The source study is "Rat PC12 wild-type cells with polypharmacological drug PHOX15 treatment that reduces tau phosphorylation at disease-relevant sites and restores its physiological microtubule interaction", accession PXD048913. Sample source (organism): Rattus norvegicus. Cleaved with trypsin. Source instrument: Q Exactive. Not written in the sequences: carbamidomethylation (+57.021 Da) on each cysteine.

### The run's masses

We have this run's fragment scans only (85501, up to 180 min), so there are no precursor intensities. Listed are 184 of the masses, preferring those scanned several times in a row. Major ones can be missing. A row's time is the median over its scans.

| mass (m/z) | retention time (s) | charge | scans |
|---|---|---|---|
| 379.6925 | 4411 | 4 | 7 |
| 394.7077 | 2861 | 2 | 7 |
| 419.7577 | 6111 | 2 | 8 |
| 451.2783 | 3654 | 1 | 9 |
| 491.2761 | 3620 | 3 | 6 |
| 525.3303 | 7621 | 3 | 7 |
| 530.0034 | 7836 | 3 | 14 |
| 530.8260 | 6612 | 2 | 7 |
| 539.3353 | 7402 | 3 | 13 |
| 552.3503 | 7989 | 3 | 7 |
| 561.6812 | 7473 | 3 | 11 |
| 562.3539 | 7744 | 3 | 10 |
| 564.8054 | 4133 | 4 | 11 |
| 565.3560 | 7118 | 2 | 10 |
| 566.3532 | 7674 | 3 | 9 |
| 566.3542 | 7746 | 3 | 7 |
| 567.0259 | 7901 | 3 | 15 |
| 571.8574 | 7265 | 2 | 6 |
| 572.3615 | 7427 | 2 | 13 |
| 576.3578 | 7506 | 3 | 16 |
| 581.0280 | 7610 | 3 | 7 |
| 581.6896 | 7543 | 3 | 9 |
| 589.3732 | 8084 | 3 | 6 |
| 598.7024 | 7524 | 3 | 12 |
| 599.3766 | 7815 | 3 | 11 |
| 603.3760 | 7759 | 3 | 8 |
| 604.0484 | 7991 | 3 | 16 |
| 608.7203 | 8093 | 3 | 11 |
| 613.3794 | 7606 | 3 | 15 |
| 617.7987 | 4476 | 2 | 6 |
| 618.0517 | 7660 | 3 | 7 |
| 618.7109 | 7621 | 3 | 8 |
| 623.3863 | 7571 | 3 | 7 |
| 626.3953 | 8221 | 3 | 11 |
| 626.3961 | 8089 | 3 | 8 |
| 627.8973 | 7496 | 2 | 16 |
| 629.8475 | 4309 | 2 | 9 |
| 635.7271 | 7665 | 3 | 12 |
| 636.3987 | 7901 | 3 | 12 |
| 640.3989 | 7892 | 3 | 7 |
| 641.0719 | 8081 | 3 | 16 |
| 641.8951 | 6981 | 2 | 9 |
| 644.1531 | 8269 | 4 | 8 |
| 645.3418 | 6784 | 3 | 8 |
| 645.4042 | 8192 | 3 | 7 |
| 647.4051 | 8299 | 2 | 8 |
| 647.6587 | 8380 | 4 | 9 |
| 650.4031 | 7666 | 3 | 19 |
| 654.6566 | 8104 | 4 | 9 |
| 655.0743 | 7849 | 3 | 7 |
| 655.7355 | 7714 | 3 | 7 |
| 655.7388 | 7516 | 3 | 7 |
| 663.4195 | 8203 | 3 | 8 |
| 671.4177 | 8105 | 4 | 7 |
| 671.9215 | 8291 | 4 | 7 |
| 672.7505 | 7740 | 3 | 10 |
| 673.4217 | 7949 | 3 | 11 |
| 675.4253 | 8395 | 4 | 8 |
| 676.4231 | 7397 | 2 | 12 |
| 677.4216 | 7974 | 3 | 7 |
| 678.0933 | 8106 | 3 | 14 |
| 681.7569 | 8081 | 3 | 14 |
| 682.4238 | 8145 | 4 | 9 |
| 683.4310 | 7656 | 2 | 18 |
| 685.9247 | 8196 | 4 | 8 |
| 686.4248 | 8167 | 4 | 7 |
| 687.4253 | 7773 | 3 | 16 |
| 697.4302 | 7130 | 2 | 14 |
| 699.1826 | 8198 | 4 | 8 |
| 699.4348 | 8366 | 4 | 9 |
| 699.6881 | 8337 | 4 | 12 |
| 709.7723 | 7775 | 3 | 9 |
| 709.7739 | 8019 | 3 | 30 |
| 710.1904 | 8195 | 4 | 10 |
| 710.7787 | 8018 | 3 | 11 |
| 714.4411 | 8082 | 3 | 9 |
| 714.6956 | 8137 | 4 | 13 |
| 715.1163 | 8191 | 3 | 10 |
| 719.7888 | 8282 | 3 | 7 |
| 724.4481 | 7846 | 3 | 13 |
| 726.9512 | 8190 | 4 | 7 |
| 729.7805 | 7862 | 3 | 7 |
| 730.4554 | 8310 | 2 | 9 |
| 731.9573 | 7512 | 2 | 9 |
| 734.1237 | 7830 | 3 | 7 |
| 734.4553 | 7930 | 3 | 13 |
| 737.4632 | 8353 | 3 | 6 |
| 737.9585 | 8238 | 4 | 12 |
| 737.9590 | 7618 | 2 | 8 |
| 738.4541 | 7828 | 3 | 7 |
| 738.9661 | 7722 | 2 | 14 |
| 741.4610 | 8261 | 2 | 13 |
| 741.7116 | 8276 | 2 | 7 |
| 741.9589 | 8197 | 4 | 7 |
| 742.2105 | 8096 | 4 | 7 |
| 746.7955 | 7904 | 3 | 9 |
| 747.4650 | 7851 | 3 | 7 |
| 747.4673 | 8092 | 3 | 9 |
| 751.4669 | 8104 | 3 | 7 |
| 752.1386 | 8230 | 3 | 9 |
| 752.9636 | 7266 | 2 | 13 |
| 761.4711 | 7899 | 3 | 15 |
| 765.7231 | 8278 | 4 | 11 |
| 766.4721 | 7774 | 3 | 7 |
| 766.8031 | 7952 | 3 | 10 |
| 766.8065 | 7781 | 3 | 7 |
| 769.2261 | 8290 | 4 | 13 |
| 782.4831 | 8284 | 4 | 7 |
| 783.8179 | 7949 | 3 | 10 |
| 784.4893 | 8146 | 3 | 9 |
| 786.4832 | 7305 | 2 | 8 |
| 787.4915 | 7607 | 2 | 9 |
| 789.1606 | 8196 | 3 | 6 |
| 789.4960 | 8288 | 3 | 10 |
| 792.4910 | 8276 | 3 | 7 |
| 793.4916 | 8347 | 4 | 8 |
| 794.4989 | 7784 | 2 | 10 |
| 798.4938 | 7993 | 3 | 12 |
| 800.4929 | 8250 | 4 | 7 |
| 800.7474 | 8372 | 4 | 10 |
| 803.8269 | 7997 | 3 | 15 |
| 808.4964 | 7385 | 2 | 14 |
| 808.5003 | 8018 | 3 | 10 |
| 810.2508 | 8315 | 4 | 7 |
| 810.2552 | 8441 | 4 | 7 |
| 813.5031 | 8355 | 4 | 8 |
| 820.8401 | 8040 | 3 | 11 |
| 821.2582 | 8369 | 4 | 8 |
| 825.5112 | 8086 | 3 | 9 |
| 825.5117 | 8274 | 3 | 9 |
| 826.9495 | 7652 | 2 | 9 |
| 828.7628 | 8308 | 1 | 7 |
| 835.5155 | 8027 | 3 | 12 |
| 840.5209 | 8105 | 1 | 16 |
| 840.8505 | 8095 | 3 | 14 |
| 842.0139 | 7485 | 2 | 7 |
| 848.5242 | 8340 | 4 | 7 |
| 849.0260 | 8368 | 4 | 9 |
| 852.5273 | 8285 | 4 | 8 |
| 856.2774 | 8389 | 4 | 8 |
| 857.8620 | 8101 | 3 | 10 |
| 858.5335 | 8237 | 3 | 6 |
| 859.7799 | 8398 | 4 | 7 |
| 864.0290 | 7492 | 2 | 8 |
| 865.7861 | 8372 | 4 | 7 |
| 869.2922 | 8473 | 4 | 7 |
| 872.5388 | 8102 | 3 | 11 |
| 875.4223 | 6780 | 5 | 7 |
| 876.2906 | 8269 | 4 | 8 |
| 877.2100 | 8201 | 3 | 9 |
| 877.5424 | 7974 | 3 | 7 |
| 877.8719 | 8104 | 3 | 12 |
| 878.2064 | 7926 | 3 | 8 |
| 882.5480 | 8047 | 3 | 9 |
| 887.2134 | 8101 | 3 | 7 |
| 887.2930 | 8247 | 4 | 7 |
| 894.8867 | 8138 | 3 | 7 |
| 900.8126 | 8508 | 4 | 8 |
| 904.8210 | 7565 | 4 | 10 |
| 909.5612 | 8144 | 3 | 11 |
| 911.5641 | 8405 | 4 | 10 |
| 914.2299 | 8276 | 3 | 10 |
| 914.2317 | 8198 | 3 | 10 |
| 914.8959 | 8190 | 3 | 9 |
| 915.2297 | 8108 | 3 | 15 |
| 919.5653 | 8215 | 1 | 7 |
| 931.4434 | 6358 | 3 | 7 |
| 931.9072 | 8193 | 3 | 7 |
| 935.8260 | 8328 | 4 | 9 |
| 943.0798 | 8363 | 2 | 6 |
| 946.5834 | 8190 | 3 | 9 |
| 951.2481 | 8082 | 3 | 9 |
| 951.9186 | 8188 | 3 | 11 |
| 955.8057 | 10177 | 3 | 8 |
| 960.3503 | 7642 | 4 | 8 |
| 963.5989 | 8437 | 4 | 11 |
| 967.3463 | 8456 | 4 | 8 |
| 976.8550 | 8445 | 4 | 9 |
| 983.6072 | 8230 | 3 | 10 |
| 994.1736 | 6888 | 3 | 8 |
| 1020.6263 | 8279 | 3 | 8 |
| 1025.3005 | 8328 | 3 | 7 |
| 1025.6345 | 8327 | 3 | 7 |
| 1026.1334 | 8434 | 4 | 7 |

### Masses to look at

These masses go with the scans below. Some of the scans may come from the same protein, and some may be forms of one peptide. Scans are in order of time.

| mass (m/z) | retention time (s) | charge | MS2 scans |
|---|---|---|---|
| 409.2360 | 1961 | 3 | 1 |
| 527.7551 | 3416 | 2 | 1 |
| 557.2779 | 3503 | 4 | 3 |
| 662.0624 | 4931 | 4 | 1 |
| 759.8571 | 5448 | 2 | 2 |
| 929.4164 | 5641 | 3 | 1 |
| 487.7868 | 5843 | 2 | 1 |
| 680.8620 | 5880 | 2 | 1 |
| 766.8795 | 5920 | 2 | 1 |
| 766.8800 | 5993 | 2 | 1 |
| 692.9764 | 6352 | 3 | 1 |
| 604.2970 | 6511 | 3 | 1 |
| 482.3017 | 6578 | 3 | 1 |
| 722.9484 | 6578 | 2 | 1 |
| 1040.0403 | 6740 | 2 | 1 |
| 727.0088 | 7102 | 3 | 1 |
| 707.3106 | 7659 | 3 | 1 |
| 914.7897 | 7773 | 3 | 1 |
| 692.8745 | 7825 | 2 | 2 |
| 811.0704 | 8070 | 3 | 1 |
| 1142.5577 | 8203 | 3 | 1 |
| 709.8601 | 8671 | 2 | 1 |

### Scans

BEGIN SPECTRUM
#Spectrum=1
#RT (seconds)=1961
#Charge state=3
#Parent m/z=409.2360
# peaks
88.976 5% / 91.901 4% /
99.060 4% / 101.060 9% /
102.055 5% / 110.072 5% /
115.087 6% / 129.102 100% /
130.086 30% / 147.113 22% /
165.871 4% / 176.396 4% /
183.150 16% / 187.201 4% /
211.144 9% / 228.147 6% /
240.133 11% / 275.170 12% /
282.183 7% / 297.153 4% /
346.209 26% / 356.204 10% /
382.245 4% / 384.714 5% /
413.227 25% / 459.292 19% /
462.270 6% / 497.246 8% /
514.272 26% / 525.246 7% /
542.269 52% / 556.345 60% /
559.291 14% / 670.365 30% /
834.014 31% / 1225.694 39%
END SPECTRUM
What each peak is: 102.055 (Imm-E), 129.102 (y1-H2O), 130.086 (y1-NH3), 147.113 (y1), 183.150 (PL-CO internal), 211.144 (PL internal), 228.147 (b2), 275.170 (y3), 282.183 (PLA internal), 346.209 (y4), 356.204 (b3), 413.227 (b4), 459.292 (y5), 514.272 (a5), 525.246 (b5-NH3), 542.269 (b5), 556.345 (y6), 670.365 (b6)
Shortlist:
1. RAQGEKPLAGAK [0.90]
Source protein: Adenosylhomocysteinase-like 1 (Ahcyl1, A0A8L2UQN5)

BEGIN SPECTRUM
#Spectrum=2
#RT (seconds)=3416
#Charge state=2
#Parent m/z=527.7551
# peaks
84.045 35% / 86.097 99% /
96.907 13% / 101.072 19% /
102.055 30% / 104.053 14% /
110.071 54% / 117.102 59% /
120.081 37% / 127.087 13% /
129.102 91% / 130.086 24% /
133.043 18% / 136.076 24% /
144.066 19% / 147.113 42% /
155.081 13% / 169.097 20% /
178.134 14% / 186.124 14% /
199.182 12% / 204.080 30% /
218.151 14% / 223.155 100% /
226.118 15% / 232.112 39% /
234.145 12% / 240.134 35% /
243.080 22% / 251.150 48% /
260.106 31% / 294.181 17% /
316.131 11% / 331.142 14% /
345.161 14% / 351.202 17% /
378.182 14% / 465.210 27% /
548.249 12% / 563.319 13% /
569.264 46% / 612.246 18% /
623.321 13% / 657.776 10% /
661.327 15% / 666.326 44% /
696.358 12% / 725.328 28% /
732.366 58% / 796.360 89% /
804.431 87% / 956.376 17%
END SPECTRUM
What each peak is: 84.045 (Imm-E-H2O), 102.055 (Imm-E), 104.053 (Imm-M), 120.081 (Imm-F), 129.102 (y1-H2O), 130.086 (y1-NH3), 147.113 (y1), 186.124 (y2-H2O), 240.134 (b2-H2O), 351.202 (y3), 465.210 (y4-NH3), 569.264 (y5), 666.326 (y6)
Shortlist:
1. KEMPSMFGK [0.98]
Source protein: EH-domain containing 4 (Ehd4, F7F1H3)
Further peaks fit a co-eluting peptide: VCALM[Oxidation]SCAK (2+), giving 218.151 (y2), 260.106 (b2), 331.142 (b3), 378.182 (y3), 612.246 (y5), 725.328 (y6)

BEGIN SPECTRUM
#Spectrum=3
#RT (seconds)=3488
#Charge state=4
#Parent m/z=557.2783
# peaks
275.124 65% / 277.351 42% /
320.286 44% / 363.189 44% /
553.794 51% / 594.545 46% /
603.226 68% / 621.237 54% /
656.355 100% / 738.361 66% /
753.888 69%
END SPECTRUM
What each peak is: 275.124 (b2), 363.189 (y3), 603.226 (b6-H2O), 621.237 (b6), 656.355 (y6), 753.888 (y14++)
Shortlist:
1. HHSDGSVSQSGHLQLPPVTDK [0.90]
Source protein: TAP binding protein (Tapbp, A0ABK0LGP5)

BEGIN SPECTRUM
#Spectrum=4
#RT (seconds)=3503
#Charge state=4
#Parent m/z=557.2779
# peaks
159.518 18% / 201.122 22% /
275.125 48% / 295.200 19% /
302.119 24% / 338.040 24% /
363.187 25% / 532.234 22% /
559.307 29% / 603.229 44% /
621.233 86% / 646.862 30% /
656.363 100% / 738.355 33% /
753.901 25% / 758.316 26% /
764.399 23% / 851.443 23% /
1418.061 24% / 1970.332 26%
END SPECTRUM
The same precursor as scan 3 and at about the same time. Shared peaks include scan 3's b2, b6, y3, y6 and y14++.
What each peak is: 201.122 (VT internal), 275.125 (b2), 302.119 (b6-H2O++), 363.187 (y3), 559.307 (y5), 603.229 (b6-H2O), 621.233 (b6), 656.363 (y6), 753.901 (y14++)
Shortlist:
1. HHSDGSVSQSGHLQLPPVTDK [0.90]
Source protein: TAP binding protein (Tapbp, A0ABK0LGP5)

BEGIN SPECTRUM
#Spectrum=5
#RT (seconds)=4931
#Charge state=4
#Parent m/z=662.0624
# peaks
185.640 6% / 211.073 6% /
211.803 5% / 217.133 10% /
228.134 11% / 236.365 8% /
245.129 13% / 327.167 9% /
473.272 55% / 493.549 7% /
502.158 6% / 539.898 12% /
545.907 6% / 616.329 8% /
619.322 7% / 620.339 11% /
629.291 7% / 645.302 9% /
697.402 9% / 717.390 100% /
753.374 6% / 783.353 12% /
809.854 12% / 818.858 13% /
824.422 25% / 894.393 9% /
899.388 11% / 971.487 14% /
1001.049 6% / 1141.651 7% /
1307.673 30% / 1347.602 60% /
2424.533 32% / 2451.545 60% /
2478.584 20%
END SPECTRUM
What each peak is: 217.133 (PF-CO internal), 228.134 (y5-H2O++), 245.129 (PF internal), 327.167 (PASA internal), 473.272 (y5), 493.549 (b13+++), 616.329 (b6), 620.339 (y6), 717.390 (y7), 753.374 (b7), 783.353 (b14++), 824.422 (b8), 899.388 (b16-H2O++), 1347.602 (b12)
Shortlist:
1. RYPAGAHAPHCEMSSYIPFPASAK [0.90]
Source protein: TAP binding protein (Tapbp, A0ABK0LGP5)

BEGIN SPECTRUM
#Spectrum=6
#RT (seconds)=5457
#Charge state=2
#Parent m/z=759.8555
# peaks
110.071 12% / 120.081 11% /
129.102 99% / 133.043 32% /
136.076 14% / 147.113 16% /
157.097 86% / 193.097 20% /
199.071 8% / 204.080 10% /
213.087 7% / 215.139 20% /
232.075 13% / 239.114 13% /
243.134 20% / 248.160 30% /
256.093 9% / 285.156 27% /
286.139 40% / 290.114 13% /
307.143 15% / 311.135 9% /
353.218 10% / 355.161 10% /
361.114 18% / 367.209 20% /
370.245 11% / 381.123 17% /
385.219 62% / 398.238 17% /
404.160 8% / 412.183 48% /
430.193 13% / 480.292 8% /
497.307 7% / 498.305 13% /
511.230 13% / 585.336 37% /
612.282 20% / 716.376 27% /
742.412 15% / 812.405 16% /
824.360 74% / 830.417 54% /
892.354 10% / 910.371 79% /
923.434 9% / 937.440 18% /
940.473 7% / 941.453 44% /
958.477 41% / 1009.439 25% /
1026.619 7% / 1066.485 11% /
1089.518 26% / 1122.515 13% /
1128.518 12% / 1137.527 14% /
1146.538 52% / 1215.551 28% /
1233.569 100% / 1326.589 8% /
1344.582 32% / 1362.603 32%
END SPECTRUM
What each peak is: no ion series assigned
Shortlist: unidentified
Seems to contain ions of: GYCAELPDTGFCK (2+), giving 147.113 (y1), 307.143 (y2), 381.123 (b3), 511.230 (y4), 612.282 (y5), 824.360 (y7), 937.440 (y8), 1066.485 (y9), 1137.527 (y10)

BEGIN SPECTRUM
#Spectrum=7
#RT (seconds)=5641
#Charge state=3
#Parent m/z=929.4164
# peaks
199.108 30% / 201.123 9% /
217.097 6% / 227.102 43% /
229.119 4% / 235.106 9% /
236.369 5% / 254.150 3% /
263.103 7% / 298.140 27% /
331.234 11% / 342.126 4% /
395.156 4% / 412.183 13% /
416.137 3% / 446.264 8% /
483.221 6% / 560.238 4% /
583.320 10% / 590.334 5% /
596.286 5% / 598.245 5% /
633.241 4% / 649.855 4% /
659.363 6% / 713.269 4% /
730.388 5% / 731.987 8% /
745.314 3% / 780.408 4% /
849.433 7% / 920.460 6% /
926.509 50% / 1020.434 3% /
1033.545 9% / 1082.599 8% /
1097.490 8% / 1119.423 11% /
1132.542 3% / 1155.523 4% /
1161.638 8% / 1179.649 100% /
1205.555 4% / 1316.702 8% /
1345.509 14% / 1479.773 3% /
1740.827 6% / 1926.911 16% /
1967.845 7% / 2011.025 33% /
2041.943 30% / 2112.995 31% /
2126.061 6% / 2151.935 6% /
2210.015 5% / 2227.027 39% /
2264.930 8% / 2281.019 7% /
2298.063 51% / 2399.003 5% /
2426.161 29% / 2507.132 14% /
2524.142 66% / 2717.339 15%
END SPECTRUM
What each peak is: 199.108 (PE-CO internal), 227.102 (PE internal), 235.106 (a2), 254.150 (PGV internal), 263.103 (b2), 298.140 (PEA internal), 331.234 (y3), 412.183 (PEAN internal), 446.264 (y4), 483.221 (PEANA internal), 560.238 (b5), 583.320 (y5), 590.334 (y11++), 596.286 (PVFHD internal), 598.245 (PEANAD internal), 649.855 (y12-H2O++), 730.388 (y6), 745.314 (b7), 926.509 (y8), 1020.434 (b19-NH3++), 1082.599 (y10), 1161.638 (y11-H2O), 1179.649 (y11), 1205.555 (y22-NH3++), 1316.702 (y12), 1479.773 (y13), 1926.911 (y17), 2041.943 (y18), 2112.995 (y19), 2210.015 (y20-NH3), 2227.027 (y20), 2281.019 (y21-NH3), 2298.063 (y21), 2507.132 (y23-NH3), 2524.142 (y23)
Shortlist:
1. FDPEANADDACTYHPGVPVFHDALK [0.90]
Source protein: Cysteine and histidine-rich domain-containing protein 1 (Chordc1, D4A4T9)

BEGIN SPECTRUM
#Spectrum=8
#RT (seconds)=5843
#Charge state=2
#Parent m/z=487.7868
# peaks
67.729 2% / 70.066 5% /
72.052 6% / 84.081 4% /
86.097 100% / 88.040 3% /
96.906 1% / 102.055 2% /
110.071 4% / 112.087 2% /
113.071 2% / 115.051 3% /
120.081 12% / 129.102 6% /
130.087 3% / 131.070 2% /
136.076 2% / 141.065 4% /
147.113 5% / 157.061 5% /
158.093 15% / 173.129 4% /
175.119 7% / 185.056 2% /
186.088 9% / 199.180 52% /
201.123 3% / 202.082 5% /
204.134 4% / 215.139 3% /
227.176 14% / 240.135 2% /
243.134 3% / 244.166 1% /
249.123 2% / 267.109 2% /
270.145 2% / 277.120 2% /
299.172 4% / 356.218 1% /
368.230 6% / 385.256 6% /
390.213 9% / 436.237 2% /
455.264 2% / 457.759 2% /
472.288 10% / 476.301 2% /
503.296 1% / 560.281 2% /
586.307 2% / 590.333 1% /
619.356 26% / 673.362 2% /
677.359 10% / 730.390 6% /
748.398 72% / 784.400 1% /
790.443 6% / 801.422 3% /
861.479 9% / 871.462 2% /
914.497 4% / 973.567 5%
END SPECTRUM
What each peak is: 70.066 (Imm-P), 86.097 (Imm-L/I), 102.055 (Imm-E), 112.087 (Imm-R-NH3), 120.081 (Imm-F), 158.093 (y1-NH3), 175.119 (y1), 199.180 (a2), 215.139 (IE-CO internal), 227.176 (b2), 243.134 (IE internal), 249.123 (EF-CO internal), 277.120 (EF internal), 356.218 (b3), 368.230 (y3-NH3), 385.256 (y3), 455.264 (y4-NH3), 472.288 (y4), 619.356 (y5), 730.390 (y6-H2O), 748.398 (y6), 861.479 (y7)
Shortlist:
1. LIEFSPLR [0.99]
Source protein: N-acetylgalactosamine kinase (Galk2, Q5XIG6)
Further peaks fit a co-eluting peptide: NALSSLWGK (2+), giving 147.113 (y1), 186.088 (b2), 204.134 (y2), 299.172 (b3), 390.213 (y3), 503.296 (y4), 590.333 (y5), 677.359 (y6), 790.443 (y7)

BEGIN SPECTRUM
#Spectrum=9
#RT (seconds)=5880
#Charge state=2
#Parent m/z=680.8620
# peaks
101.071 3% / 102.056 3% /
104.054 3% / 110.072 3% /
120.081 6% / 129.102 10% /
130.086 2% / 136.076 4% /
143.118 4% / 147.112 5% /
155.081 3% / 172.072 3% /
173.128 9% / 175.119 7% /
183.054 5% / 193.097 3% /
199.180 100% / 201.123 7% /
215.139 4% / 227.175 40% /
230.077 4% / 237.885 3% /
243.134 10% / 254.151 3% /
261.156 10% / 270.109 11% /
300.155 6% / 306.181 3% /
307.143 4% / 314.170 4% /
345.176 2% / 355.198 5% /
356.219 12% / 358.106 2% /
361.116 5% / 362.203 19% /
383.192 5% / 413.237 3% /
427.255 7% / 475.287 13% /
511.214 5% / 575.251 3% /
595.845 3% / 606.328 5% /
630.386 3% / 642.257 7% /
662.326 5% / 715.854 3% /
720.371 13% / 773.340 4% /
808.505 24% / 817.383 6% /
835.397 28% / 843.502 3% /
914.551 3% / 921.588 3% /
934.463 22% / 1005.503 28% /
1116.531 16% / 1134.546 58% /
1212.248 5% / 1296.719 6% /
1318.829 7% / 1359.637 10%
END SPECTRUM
What each peak is: 102.056 (Imm-E), 104.054 (Imm-M), 129.102 (y1-H2O), 130.086 (y1-NH3), 147.112 (y1), 199.180 (a2), 215.139 (LT internal), 227.175 (b2), 230.077 (DN internal), 243.134 (IE internal), 261.156 (y2), 300.155 (EAV internal), 314.170 (IEA internal), 345.176 (y3-NH3), 356.219 (b3), 361.116 (DNM internal), 362.203 (y3), 413.237 (IEAV internal), 427.255 (b4), 475.287 (y4), 606.328 (y5), 720.371 (y6), 817.383 (y7-H2O), 835.397 (y7), 934.463 (y8), 1005.503 (y9), 1116.531 (y10-H2O), 1134.546 (y10)
Shortlist:
1. LIEAVDNMLTNK [0.99]
Source protein: EH-domain containing 4 (Ehd4, F7F1H3)

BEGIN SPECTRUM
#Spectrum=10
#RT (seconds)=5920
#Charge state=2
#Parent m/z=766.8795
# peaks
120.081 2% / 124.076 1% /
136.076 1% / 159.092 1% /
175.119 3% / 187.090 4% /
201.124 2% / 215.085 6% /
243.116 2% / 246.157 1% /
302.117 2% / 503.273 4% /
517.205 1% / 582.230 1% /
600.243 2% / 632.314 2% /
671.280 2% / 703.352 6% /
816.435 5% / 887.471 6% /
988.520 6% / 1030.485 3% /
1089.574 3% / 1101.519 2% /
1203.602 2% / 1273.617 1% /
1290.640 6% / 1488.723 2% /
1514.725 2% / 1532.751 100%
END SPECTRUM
What each peak is: 175.119 (y1), 503.273 (y4), 632.314 (y5), 703.352 (y6), 1030.485 (b9), 1532.751 (precursor)
Shortlist:
1. EQMKIEAAERGDR [0.90]
Source protein: Chromodomain-helicase-DNA-binding protein 8 (Chd8, Q9JIX5)

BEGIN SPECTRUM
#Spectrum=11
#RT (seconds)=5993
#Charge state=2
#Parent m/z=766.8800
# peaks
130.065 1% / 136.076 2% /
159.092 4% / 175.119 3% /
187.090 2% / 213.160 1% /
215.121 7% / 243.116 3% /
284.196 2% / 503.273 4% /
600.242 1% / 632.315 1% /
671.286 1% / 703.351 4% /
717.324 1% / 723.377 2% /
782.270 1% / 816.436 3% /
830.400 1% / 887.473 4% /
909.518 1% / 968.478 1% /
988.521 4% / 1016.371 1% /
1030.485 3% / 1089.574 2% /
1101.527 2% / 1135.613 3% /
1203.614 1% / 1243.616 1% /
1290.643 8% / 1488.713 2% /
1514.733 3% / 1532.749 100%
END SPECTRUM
Same precursor as scan 10. Recurring here: scan 10's b9, y1, y4, y5 and y6.
What each peak is: 175.119 (y1), 503.273 (y4), 632.315 (y5), 703.351 (y6), 830.400 (b7), 1030.485 (b9), 1243.616 (b11), 1532.749 (precursor)
Shortlist:
1. EQMKIEAAERGDR [0.90]
Source protein: Chromodomain-helicase-DNA-binding protein 8 (Chd8, Q9JIX5)

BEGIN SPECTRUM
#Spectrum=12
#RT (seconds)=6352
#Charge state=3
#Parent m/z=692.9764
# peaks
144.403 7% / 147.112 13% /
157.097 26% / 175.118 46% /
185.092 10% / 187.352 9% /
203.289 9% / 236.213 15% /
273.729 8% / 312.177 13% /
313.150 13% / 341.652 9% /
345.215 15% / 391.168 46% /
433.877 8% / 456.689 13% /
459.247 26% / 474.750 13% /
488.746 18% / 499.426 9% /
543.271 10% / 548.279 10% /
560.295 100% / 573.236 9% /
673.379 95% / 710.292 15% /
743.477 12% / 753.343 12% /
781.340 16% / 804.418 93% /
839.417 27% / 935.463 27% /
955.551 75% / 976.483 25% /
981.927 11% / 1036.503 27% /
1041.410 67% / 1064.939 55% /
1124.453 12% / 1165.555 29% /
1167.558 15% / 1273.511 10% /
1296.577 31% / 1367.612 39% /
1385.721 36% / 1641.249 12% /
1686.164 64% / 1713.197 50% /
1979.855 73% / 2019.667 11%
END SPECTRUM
What each peak is: 157.097 (a2), 175.118 (y1), 185.092 (b2), 312.177 (y2), 313.150 (b3), 391.168 (b7++), 456.689 (b8++), 459.247 (y3), 543.271 (y4-NH3), 560.295 (y4), 573.236 (b5), 673.379 (y5), 710.292 (b6), 781.340 (b7), 804.418 (y6), 935.463 (y7), 981.927 (y16-NH3++), 1036.503 (y8), 1041.410 (b9), 1124.453 (b10-H2O), 1165.555 (y9), 1273.511 (b11), 1296.577 (y10), 1367.612 (y11), 1979.855 (y16)
Shortlist:
1. PSQMEHAMETMMLTFHR [0.99]
Source protein: Protein S100-A10 (S100a10, P05943)

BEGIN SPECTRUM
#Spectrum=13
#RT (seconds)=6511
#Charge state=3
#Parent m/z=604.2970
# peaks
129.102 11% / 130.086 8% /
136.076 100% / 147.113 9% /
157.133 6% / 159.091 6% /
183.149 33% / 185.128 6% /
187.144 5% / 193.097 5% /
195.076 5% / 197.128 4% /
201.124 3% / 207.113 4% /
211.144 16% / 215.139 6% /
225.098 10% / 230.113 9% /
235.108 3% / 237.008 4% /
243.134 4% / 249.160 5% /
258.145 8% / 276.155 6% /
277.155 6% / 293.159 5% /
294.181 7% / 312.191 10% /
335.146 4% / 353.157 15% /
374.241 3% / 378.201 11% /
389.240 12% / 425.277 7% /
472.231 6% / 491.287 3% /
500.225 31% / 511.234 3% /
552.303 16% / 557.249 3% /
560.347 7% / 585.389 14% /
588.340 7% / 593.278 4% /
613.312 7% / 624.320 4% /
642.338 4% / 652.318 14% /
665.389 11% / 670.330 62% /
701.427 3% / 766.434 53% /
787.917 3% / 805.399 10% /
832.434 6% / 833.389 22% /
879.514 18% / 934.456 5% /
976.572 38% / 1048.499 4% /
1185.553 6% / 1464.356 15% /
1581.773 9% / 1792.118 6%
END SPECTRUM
What each peak is: 129.102 (y1-H2O), 130.086 (y1-NH3), 136.076 (Imm-Y), 147.113 (y1), 159.091 (Imm-W), 230.113 (b2), 277.155 (y2-NH3), 294.181 (y2), 511.234 (y4), 593.278 (y9++), 624.320 (y5), 934.456 (y7), 1048.499 (y8), 1185.553 (y9), 1581.773 (y12)
Shortlist:
1. TQPLWHNYFLCGFK [0.99]
Source protein: N-acetylgalactosamine kinase (Galk2, Q5XIG6)
Further peaks fit a co-eluting peptide: HSQFIGYPITLYLEK (3+), giving 225.098 (b2), 276.155 (y2), 353.157 (b3), 389.240 (y3), 500.225 (b4), 552.303 (y4), 613.312 (b5), 665.389 (y5), 670.330 (b6), 766.434 (y6), 879.514 (y7), 976.572 (y8)

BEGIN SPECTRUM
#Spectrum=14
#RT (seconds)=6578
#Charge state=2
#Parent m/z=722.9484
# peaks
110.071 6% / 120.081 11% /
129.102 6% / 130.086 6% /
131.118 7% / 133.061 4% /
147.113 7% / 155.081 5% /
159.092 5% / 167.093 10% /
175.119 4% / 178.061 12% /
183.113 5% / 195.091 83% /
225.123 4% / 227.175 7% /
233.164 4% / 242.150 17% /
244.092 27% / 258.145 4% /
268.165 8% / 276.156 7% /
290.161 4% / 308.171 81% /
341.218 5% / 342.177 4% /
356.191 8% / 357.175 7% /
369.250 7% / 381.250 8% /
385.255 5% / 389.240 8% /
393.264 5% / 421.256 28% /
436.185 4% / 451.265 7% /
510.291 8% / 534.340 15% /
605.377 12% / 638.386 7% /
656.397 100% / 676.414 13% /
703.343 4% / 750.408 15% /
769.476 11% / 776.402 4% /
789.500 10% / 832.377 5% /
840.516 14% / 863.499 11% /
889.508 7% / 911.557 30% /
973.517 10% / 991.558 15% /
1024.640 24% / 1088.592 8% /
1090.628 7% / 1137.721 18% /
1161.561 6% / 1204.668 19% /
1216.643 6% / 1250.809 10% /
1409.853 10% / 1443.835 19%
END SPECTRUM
What each peak is: 110.071 (Imm-H), 129.102 (y1-H2O), 130.086 (y1-NH3), 147.113 (y1), 155.081 (PG internal), 167.093 (a2), 227.175 (LL internal), 258.145 (y2-H2O), 268.165 (IPG internal), 276.156 (y2), 290.161 (b3-H2O), 308.171 (b3), 369.250 (LLAA internal), 381.250 (IPGL internal), 389.240 (y3), 393.264 (a4), 421.256 (b4), 510.291 (PGLLE internal), 534.340 (b5), 605.377 (b6), 638.386 (y6-H2O), 656.397 (y6), 676.414 (b7), 769.476 (y7), 789.500 (b8), 840.516 (y8), 911.557 (y9), 1024.640 (y10), 1137.721 (y11), 1250.809 (y12)
Shortlist:
1. GHLLLAAIPGLLEK [0.99]
Source protein: TAP binding protein (Tapbp, A0ABK0LGP5)
Further peaks fit a co-eluting peptide: LQNVQIALDYLR (2+), giving 175.119 (y1), 242.150 (b2), 356.191 (b3), 451.265 (y3), 863.499 (y7), 991.558 (y8), 1090.628 (y9), 1204.668 (y10)

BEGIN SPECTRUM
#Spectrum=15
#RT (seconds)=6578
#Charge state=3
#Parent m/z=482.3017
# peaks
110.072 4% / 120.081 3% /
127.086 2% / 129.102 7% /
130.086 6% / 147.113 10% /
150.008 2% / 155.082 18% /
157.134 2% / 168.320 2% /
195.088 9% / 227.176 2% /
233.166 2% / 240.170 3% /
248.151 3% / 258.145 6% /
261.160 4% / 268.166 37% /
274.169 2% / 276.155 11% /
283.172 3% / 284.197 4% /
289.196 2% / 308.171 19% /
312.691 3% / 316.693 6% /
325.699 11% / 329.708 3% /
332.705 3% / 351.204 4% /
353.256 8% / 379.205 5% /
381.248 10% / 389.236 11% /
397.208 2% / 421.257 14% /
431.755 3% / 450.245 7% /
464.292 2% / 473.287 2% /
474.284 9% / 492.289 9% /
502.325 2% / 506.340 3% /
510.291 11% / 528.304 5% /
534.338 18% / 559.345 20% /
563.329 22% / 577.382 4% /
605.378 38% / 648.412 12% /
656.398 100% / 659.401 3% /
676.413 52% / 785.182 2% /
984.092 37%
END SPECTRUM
Same neutral mass as scan 14, in a different charge state and at about the same time. Shared peaks include that scan's b4, b5, b6, b7, y1, y2, y3 and y6.
What each peak is: 110.072 (Imm-H), 127.086 (PG-CO internal), 129.102 (y1-H2O), 130.086 (y1-NH3), 147.113 (y1), 155.082 (PG internal), 195.088 (b2), 227.176 (LL internal), 258.145 (y2-H2O), 268.166 (IPG internal), 276.155 (y2), 284.197 (GLL internal), 308.171 (b3), 329.708 (b7-H2O++), 381.248 (IPGL internal), 389.236 (y3), 421.257 (b4), 502.325 (y4), 510.291 (PGLLE internal), 534.338 (b5), 559.345 (y5), 577.382 (a6), 605.378 (b6), 656.398 (y6), 676.413 (b7)
Shortlist:
1. GHLLLAAIPGLLEK [0.99]
Source protein: TAP binding protein (Tapbp, A0ABK0LGP5)

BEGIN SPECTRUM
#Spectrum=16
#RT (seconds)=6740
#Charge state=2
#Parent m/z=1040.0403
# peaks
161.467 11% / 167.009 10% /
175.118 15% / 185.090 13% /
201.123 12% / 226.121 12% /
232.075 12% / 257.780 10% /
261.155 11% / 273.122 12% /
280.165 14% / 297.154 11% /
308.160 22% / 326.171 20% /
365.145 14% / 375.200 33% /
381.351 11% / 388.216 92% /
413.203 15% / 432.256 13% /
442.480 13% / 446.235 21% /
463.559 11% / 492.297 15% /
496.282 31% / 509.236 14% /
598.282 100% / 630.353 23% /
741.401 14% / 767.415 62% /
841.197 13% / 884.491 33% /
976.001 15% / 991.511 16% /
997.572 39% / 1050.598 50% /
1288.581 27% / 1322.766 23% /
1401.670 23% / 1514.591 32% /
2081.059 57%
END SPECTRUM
What each peak is: 185.090 (a2), 201.123 (IS internal), 232.075 (AC internal), 261.155 (y2), 308.160 (b3-H2O), 326.171 (b3), 375.200 (y3), 413.203 (b4), 446.235 (y4), 509.236 (b5-H2O), 598.282 (b6), 630.353 (y6), 741.401 (y14++), 767.415 (y7), 976.001 (y19-NH3++), 1050.598 (y10)
Shortlist:
1. [Gln->pyro-Glu]-QTISNACGTIGLIHAIANNK [0.90]
Source protein: Ubiquitin carboxyl-terminal hydrolase isozyme L3 (Uchl3, Q91Y78)

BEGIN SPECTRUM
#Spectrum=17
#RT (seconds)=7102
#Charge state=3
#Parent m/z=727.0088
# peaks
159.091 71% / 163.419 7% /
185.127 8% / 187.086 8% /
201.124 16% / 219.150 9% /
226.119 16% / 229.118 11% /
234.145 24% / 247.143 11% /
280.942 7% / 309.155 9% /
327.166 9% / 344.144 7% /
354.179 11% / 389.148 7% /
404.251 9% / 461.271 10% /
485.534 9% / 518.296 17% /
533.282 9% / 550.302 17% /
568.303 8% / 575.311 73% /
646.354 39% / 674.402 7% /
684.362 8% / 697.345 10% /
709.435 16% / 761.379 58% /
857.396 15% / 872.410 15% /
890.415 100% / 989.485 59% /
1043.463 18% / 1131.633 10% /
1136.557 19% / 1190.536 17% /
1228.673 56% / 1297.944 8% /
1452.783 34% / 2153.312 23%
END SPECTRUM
What each peak is: 159.091 (Imm-W), 201.124 (LS internal), 219.150 (FV-CO internal), 226.119 (b3), 229.118 (VE internal), 234.145 (y2), 247.143 (FV internal), 309.155 (PQT-H2O internal), 327.166 (PQT internal), 344.144 (VED internal), 354.179 (b4), 404.251 (y4), 461.271 (y5), 518.296 (y6), 550.302 (b6-H2O), 568.303 (b6), 575.311 (y7), 646.354 (y8), 697.345 (b7), 761.379 (y9), 857.396 (b8), 872.410 (y10-H2O), 890.415 (y10), 989.485 (y11), 1043.463 (b9), 1136.557 (y12), 1190.536 (b10)
Shortlist:
1. AGPQTIECWFVEDAGGGGLSK [0.99]
Source protein: TAP binding protein (Tapbp, A0ABK0LGP5)

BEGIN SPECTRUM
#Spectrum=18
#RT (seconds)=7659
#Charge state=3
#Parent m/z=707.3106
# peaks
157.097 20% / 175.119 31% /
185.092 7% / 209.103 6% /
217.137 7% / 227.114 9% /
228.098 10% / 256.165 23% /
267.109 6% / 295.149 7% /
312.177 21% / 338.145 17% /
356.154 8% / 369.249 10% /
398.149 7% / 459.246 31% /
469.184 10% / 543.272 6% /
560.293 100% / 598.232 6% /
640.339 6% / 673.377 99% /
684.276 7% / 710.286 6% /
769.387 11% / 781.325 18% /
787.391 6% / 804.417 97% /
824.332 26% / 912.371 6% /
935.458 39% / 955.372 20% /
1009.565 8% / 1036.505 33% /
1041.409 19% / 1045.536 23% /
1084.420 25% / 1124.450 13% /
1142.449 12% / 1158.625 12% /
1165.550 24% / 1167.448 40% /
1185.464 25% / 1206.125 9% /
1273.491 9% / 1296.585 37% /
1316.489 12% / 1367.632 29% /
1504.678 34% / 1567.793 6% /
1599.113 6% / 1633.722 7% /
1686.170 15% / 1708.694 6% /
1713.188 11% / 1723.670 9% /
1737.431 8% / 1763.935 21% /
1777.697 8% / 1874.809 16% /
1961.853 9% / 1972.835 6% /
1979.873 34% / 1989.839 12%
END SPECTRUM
Against scan 12, this peptide measures about 43.00 Da heavier. Recurring here: that scan's y5, y6, y7, y8, y9, y10, y11 and y16. Shifted by that mass: scan 12's b2 to 228.098, b3 to 356.154, b7 to 824.332, b9 to 1084.420, b11 to 1316.489.
What each peak is: 175.119 (y1), 209.103 (HA internal), 228.098 (b2), 267.109 (EH internal), 295.149 (y2-NH3), 312.177 (y2), 338.145 (b3-H2O), 356.154 (b3), 398.149 (MEH internal), 459.246 (y3), 469.184 (b4-H2O), 543.272 (y4-NH3), 560.293 (y4), 598.232 (b5-H2O), 673.377 (y5), 787.391 (y6-NH3), 804.417 (y6), 824.332 (b7), 935.458 (y7), 955.372 (b8), 1036.505 (y8), 1084.420 (b9), 1165.550 (y9), 1167.448 (b10-H2O), 1185.464 (b10), 1296.585 (y10), 1316.489 (b11), 1367.632 (y11), 1504.678 (y12), 1633.722 (y13), 1874.809 (y15-H2O), 1961.853 (y16-H2O), 1979.873 (y16)
Shortlist:
1. [Carbamyl]-PSQMEHAMETMMLTFHR [0.70]
Source protein: Protein S100-A10 (S100a10, P05943), if the peptide is right

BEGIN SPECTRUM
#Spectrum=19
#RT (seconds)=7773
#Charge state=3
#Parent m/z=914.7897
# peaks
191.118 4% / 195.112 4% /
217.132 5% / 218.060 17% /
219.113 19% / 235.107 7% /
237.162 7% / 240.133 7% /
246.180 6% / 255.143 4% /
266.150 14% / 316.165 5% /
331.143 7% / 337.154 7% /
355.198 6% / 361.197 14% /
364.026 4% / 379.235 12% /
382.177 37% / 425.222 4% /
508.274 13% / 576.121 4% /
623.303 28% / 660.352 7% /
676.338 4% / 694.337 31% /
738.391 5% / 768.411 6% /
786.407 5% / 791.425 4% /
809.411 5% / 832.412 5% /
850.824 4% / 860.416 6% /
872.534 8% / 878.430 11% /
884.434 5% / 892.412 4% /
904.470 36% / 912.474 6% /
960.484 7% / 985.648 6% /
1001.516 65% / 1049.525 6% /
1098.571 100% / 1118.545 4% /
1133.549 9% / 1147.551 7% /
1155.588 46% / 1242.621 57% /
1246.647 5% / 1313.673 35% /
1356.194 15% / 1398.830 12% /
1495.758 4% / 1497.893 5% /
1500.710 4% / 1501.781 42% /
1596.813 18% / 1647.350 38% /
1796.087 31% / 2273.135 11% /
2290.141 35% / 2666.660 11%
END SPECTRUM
What each peak is: 191.118 (a2), 195.112 (PP internal), 219.113 (b2), 235.107 (AY internal), 266.150 (APP internal), 355.198 (APSV internal), 361.197 (y2), 379.235 (PPAL internal), 382.177 (b3), 508.274 (PPALE internal), 623.303 (PPALED internal), 660.352 (y5), 904.470 (y7), 960.484 (b9), 1001.516 (y8), 1098.571 (y9), 1155.588 (y10), 1242.621 (y11), 1313.673 (y12), 1500.710 (b15), 1596.813 (y15), 2273.135 (y22-NH3), 2290.141 (y22)
Shortlist:
1. FAYAPPALEDAPSVASGPPPFGLEWR [0.99]
Source protein: TAP binding protein (Tapbp, A0ABK0LGP5)

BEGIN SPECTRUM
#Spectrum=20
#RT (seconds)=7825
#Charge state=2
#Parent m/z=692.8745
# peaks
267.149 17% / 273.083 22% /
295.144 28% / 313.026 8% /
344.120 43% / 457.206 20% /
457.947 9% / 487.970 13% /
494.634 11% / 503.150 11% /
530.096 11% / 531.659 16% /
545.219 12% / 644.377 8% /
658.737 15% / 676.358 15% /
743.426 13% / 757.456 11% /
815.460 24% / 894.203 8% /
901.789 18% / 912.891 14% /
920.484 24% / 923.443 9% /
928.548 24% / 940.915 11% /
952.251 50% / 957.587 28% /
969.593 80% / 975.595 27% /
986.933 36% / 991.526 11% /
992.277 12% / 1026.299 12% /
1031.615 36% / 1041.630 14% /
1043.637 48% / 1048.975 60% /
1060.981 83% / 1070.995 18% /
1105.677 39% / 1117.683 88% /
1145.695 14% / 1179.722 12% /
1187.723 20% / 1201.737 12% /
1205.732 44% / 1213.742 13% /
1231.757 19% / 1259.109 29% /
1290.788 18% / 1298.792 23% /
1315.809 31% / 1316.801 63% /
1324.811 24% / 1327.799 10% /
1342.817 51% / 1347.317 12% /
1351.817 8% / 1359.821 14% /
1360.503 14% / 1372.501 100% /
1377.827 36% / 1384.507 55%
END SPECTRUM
What each peak is: 273.083 (b2), 344.120 (b3), 457.206 (b4), 815.460 (y7), 928.548 (y8), 1041.630 (y9)
Shortlist:
1. [Carbamyl]-DNALLAQLIQDK [0.35]
Source protein: Syntaxin-binding protein 1 (Stxbp1, P61765), if the peptide is right

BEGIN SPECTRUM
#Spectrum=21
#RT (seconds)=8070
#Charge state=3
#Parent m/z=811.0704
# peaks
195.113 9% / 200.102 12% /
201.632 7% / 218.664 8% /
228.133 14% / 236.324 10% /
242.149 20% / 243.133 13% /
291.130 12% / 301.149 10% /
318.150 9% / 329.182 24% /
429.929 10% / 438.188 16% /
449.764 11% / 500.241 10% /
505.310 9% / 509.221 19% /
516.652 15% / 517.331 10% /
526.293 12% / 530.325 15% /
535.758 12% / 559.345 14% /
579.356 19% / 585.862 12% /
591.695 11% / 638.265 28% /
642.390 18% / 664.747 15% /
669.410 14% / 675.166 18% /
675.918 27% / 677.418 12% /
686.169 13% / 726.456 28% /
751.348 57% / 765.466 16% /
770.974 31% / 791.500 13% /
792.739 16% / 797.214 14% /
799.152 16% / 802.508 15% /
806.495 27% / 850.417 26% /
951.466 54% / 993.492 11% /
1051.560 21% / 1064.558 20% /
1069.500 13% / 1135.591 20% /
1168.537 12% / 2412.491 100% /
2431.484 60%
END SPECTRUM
What each peak is: 242.149 (b2), 329.182 (b3), 438.188 (y3), 509.221 (y4), 638.265 (y5), 751.348 (y6), 850.417 (y7), 951.466 (y8), 1064.558 (y9), 1069.500 (b9), 1135.591 (y10)
Shortlist:
1. IQSPQEWEAVQALTVLEACMK [0.99]
Source protein: ADP-ribosylation factor-binding protein GGA3 (Gga3, A0A0G2JV04)

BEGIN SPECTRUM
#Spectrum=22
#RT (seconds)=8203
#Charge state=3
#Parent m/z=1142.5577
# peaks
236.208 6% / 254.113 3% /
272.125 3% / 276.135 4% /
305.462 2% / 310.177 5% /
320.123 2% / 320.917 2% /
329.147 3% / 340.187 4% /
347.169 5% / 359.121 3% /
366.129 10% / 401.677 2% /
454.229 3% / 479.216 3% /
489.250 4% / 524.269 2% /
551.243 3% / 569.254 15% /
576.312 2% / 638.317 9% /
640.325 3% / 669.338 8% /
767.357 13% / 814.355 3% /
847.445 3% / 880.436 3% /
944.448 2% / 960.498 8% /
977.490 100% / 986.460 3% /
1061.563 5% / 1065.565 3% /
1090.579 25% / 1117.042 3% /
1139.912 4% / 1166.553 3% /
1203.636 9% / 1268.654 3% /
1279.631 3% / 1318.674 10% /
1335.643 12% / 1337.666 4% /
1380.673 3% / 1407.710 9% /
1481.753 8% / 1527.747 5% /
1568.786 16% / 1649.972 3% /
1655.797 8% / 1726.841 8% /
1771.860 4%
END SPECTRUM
What each peak is: 254.113 (PSS-H2O internal), 272.125 (PSS internal), 276.135 (FQ internal), 310.177 (y2), 320.123 (b3), 329.147 (NDV internal), 340.187 (PIE internal), 347.169 (FQA internal), 359.121 (END internal), 366.129 (SYD internal), 454.229 (PIEN internal), 479.216 (SYDL internal), 489.250 (y8++), 524.269 (y4), 569.254 (PIEND internal), 576.312 (PVLHE internal), 638.317 (y5), 640.325 (b12++), 767.357 (y6), 880.436 (y7), 977.490 (y8), 1090.579 (y9), 1166.553 (b11), 1279.631 (b12), 1318.674 (y11), 1380.673 (b13), 1481.753 (y12), 1527.747 (b14), 1568.786 (y13), 1655.797 (b15), 1726.841 (b16)
Shortlist:
1. GFDPSSPVLHELTFQAMSYDLLPIENDVYK [0.99]
Source protein: Syntaxin-binding protein 1 (Stxbp1, P61765)

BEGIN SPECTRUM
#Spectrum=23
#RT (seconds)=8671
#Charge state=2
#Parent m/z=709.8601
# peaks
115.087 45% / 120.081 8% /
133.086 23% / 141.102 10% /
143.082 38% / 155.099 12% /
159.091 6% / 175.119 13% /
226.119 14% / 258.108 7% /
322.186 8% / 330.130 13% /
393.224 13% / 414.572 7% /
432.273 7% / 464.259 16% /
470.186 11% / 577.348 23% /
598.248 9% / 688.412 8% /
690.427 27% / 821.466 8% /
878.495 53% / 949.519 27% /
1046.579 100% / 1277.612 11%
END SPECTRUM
What each peak is: 115.087 (a1), 120.081 (Imm-F), 143.082 (b1), 175.119 (y1), 226.119 (PAG internal), 258.108 (b2), 322.186 (y2), 393.224 (y3), 464.259 (y4), 470.186 (b4), 577.348 (y5), 598.248 (b6), 690.427 (y6), 821.466 (y7), 878.495 (y8), 949.519 (y9), 1046.579 (y10)
Shortlist:
1. [Carbamyl]-VDDPAGMLLAAFR [0.90]
Source protein: TAP binding protein (Tapbp, A0ABK0LGP5)

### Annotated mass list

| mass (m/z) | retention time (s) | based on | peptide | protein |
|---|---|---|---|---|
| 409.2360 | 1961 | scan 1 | RAQGEKPLAGAK | Ahcyl1 |
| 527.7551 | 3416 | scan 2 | KEMPSMFGK | Ehd4 |
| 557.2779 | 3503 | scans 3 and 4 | HHSDGSVSQSGHLQLPPVTDK | Tapbp |
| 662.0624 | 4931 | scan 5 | RYPAGAHAPHCEMSSYIPFPASAK | Tapbp |
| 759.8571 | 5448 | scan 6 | not assigned | - |
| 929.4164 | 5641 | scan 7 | FDPEANADDACTYHPGVPVFHDALK | Chordc1 |
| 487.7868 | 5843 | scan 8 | LIEFSPLR | Galk2 |
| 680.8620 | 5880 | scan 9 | LIEAVDNMLTNK | Ehd4 |
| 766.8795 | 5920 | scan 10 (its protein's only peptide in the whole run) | EQMKIEAAERGDR | Chd8 (rests on one peptide) |
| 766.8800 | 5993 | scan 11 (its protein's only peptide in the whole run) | EQMKIEAAERGDR | Chd8 (rests on one peptide) |
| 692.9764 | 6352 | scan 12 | PSQMEHAMETMMLTFHR | S100a10 |
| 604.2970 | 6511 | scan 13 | TQPLWHNYFLCGFK | Galk2 |
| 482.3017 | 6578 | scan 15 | GHLLLAAIPGLLEK | Tapbp |
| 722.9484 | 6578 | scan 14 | GHLLLAAIPGLLEK | Tapbp |
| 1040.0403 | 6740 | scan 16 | [Gln->pyro-Glu]-QTISNACGTIGLIHAIANNK | Uchl3 |
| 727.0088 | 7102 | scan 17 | AGPQTIECWFVEDAGGGGLSK | Tapbp |
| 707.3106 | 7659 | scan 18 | [Carbamyl]-PSQMEHAMETMMLTFHR (uncertain) | S100a10, if the peptide is right |
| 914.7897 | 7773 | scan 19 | FAYAPPALEDAPSVASGPPPFGLEWR | Tapbp |
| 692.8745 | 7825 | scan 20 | [Carbamyl]-DNALLAQLIQDK (only a guess) | Stxbp1, if the peptide is right |
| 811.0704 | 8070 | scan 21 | IQSPQEWEAVQALTVLEACMK | Gga3 |
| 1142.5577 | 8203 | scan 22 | GFDPSSPVLHELTFQAMSYDLLPIENDVYK | Stxbp1 |
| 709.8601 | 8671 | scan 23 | [Carbamyl]-VDDPAGMLLAAFR | Tapbp |

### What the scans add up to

- Scans 2 and 9: 2 peptides of EH-domain containing 4 (Ehd4, F7F1H3). These scans cover residues 319-327 and 381-392 of its 541 residues.
- Scans 3, 4, 5, 14, 15, 17, 19 and 23: 6 peptides of TAP binding protein (Tapbp, A0ABK0LGP5). These scans cover residues 72-92, 120-156, 234-259, 266-279 and 407-427 of its 515 residues.
- Scans 8 and 13: 2 peptides of N-acetylgalactosamine kinase (Galk2, Q5XIG6). These scans cover residues 103-116 and 204-211 of its 458 residues.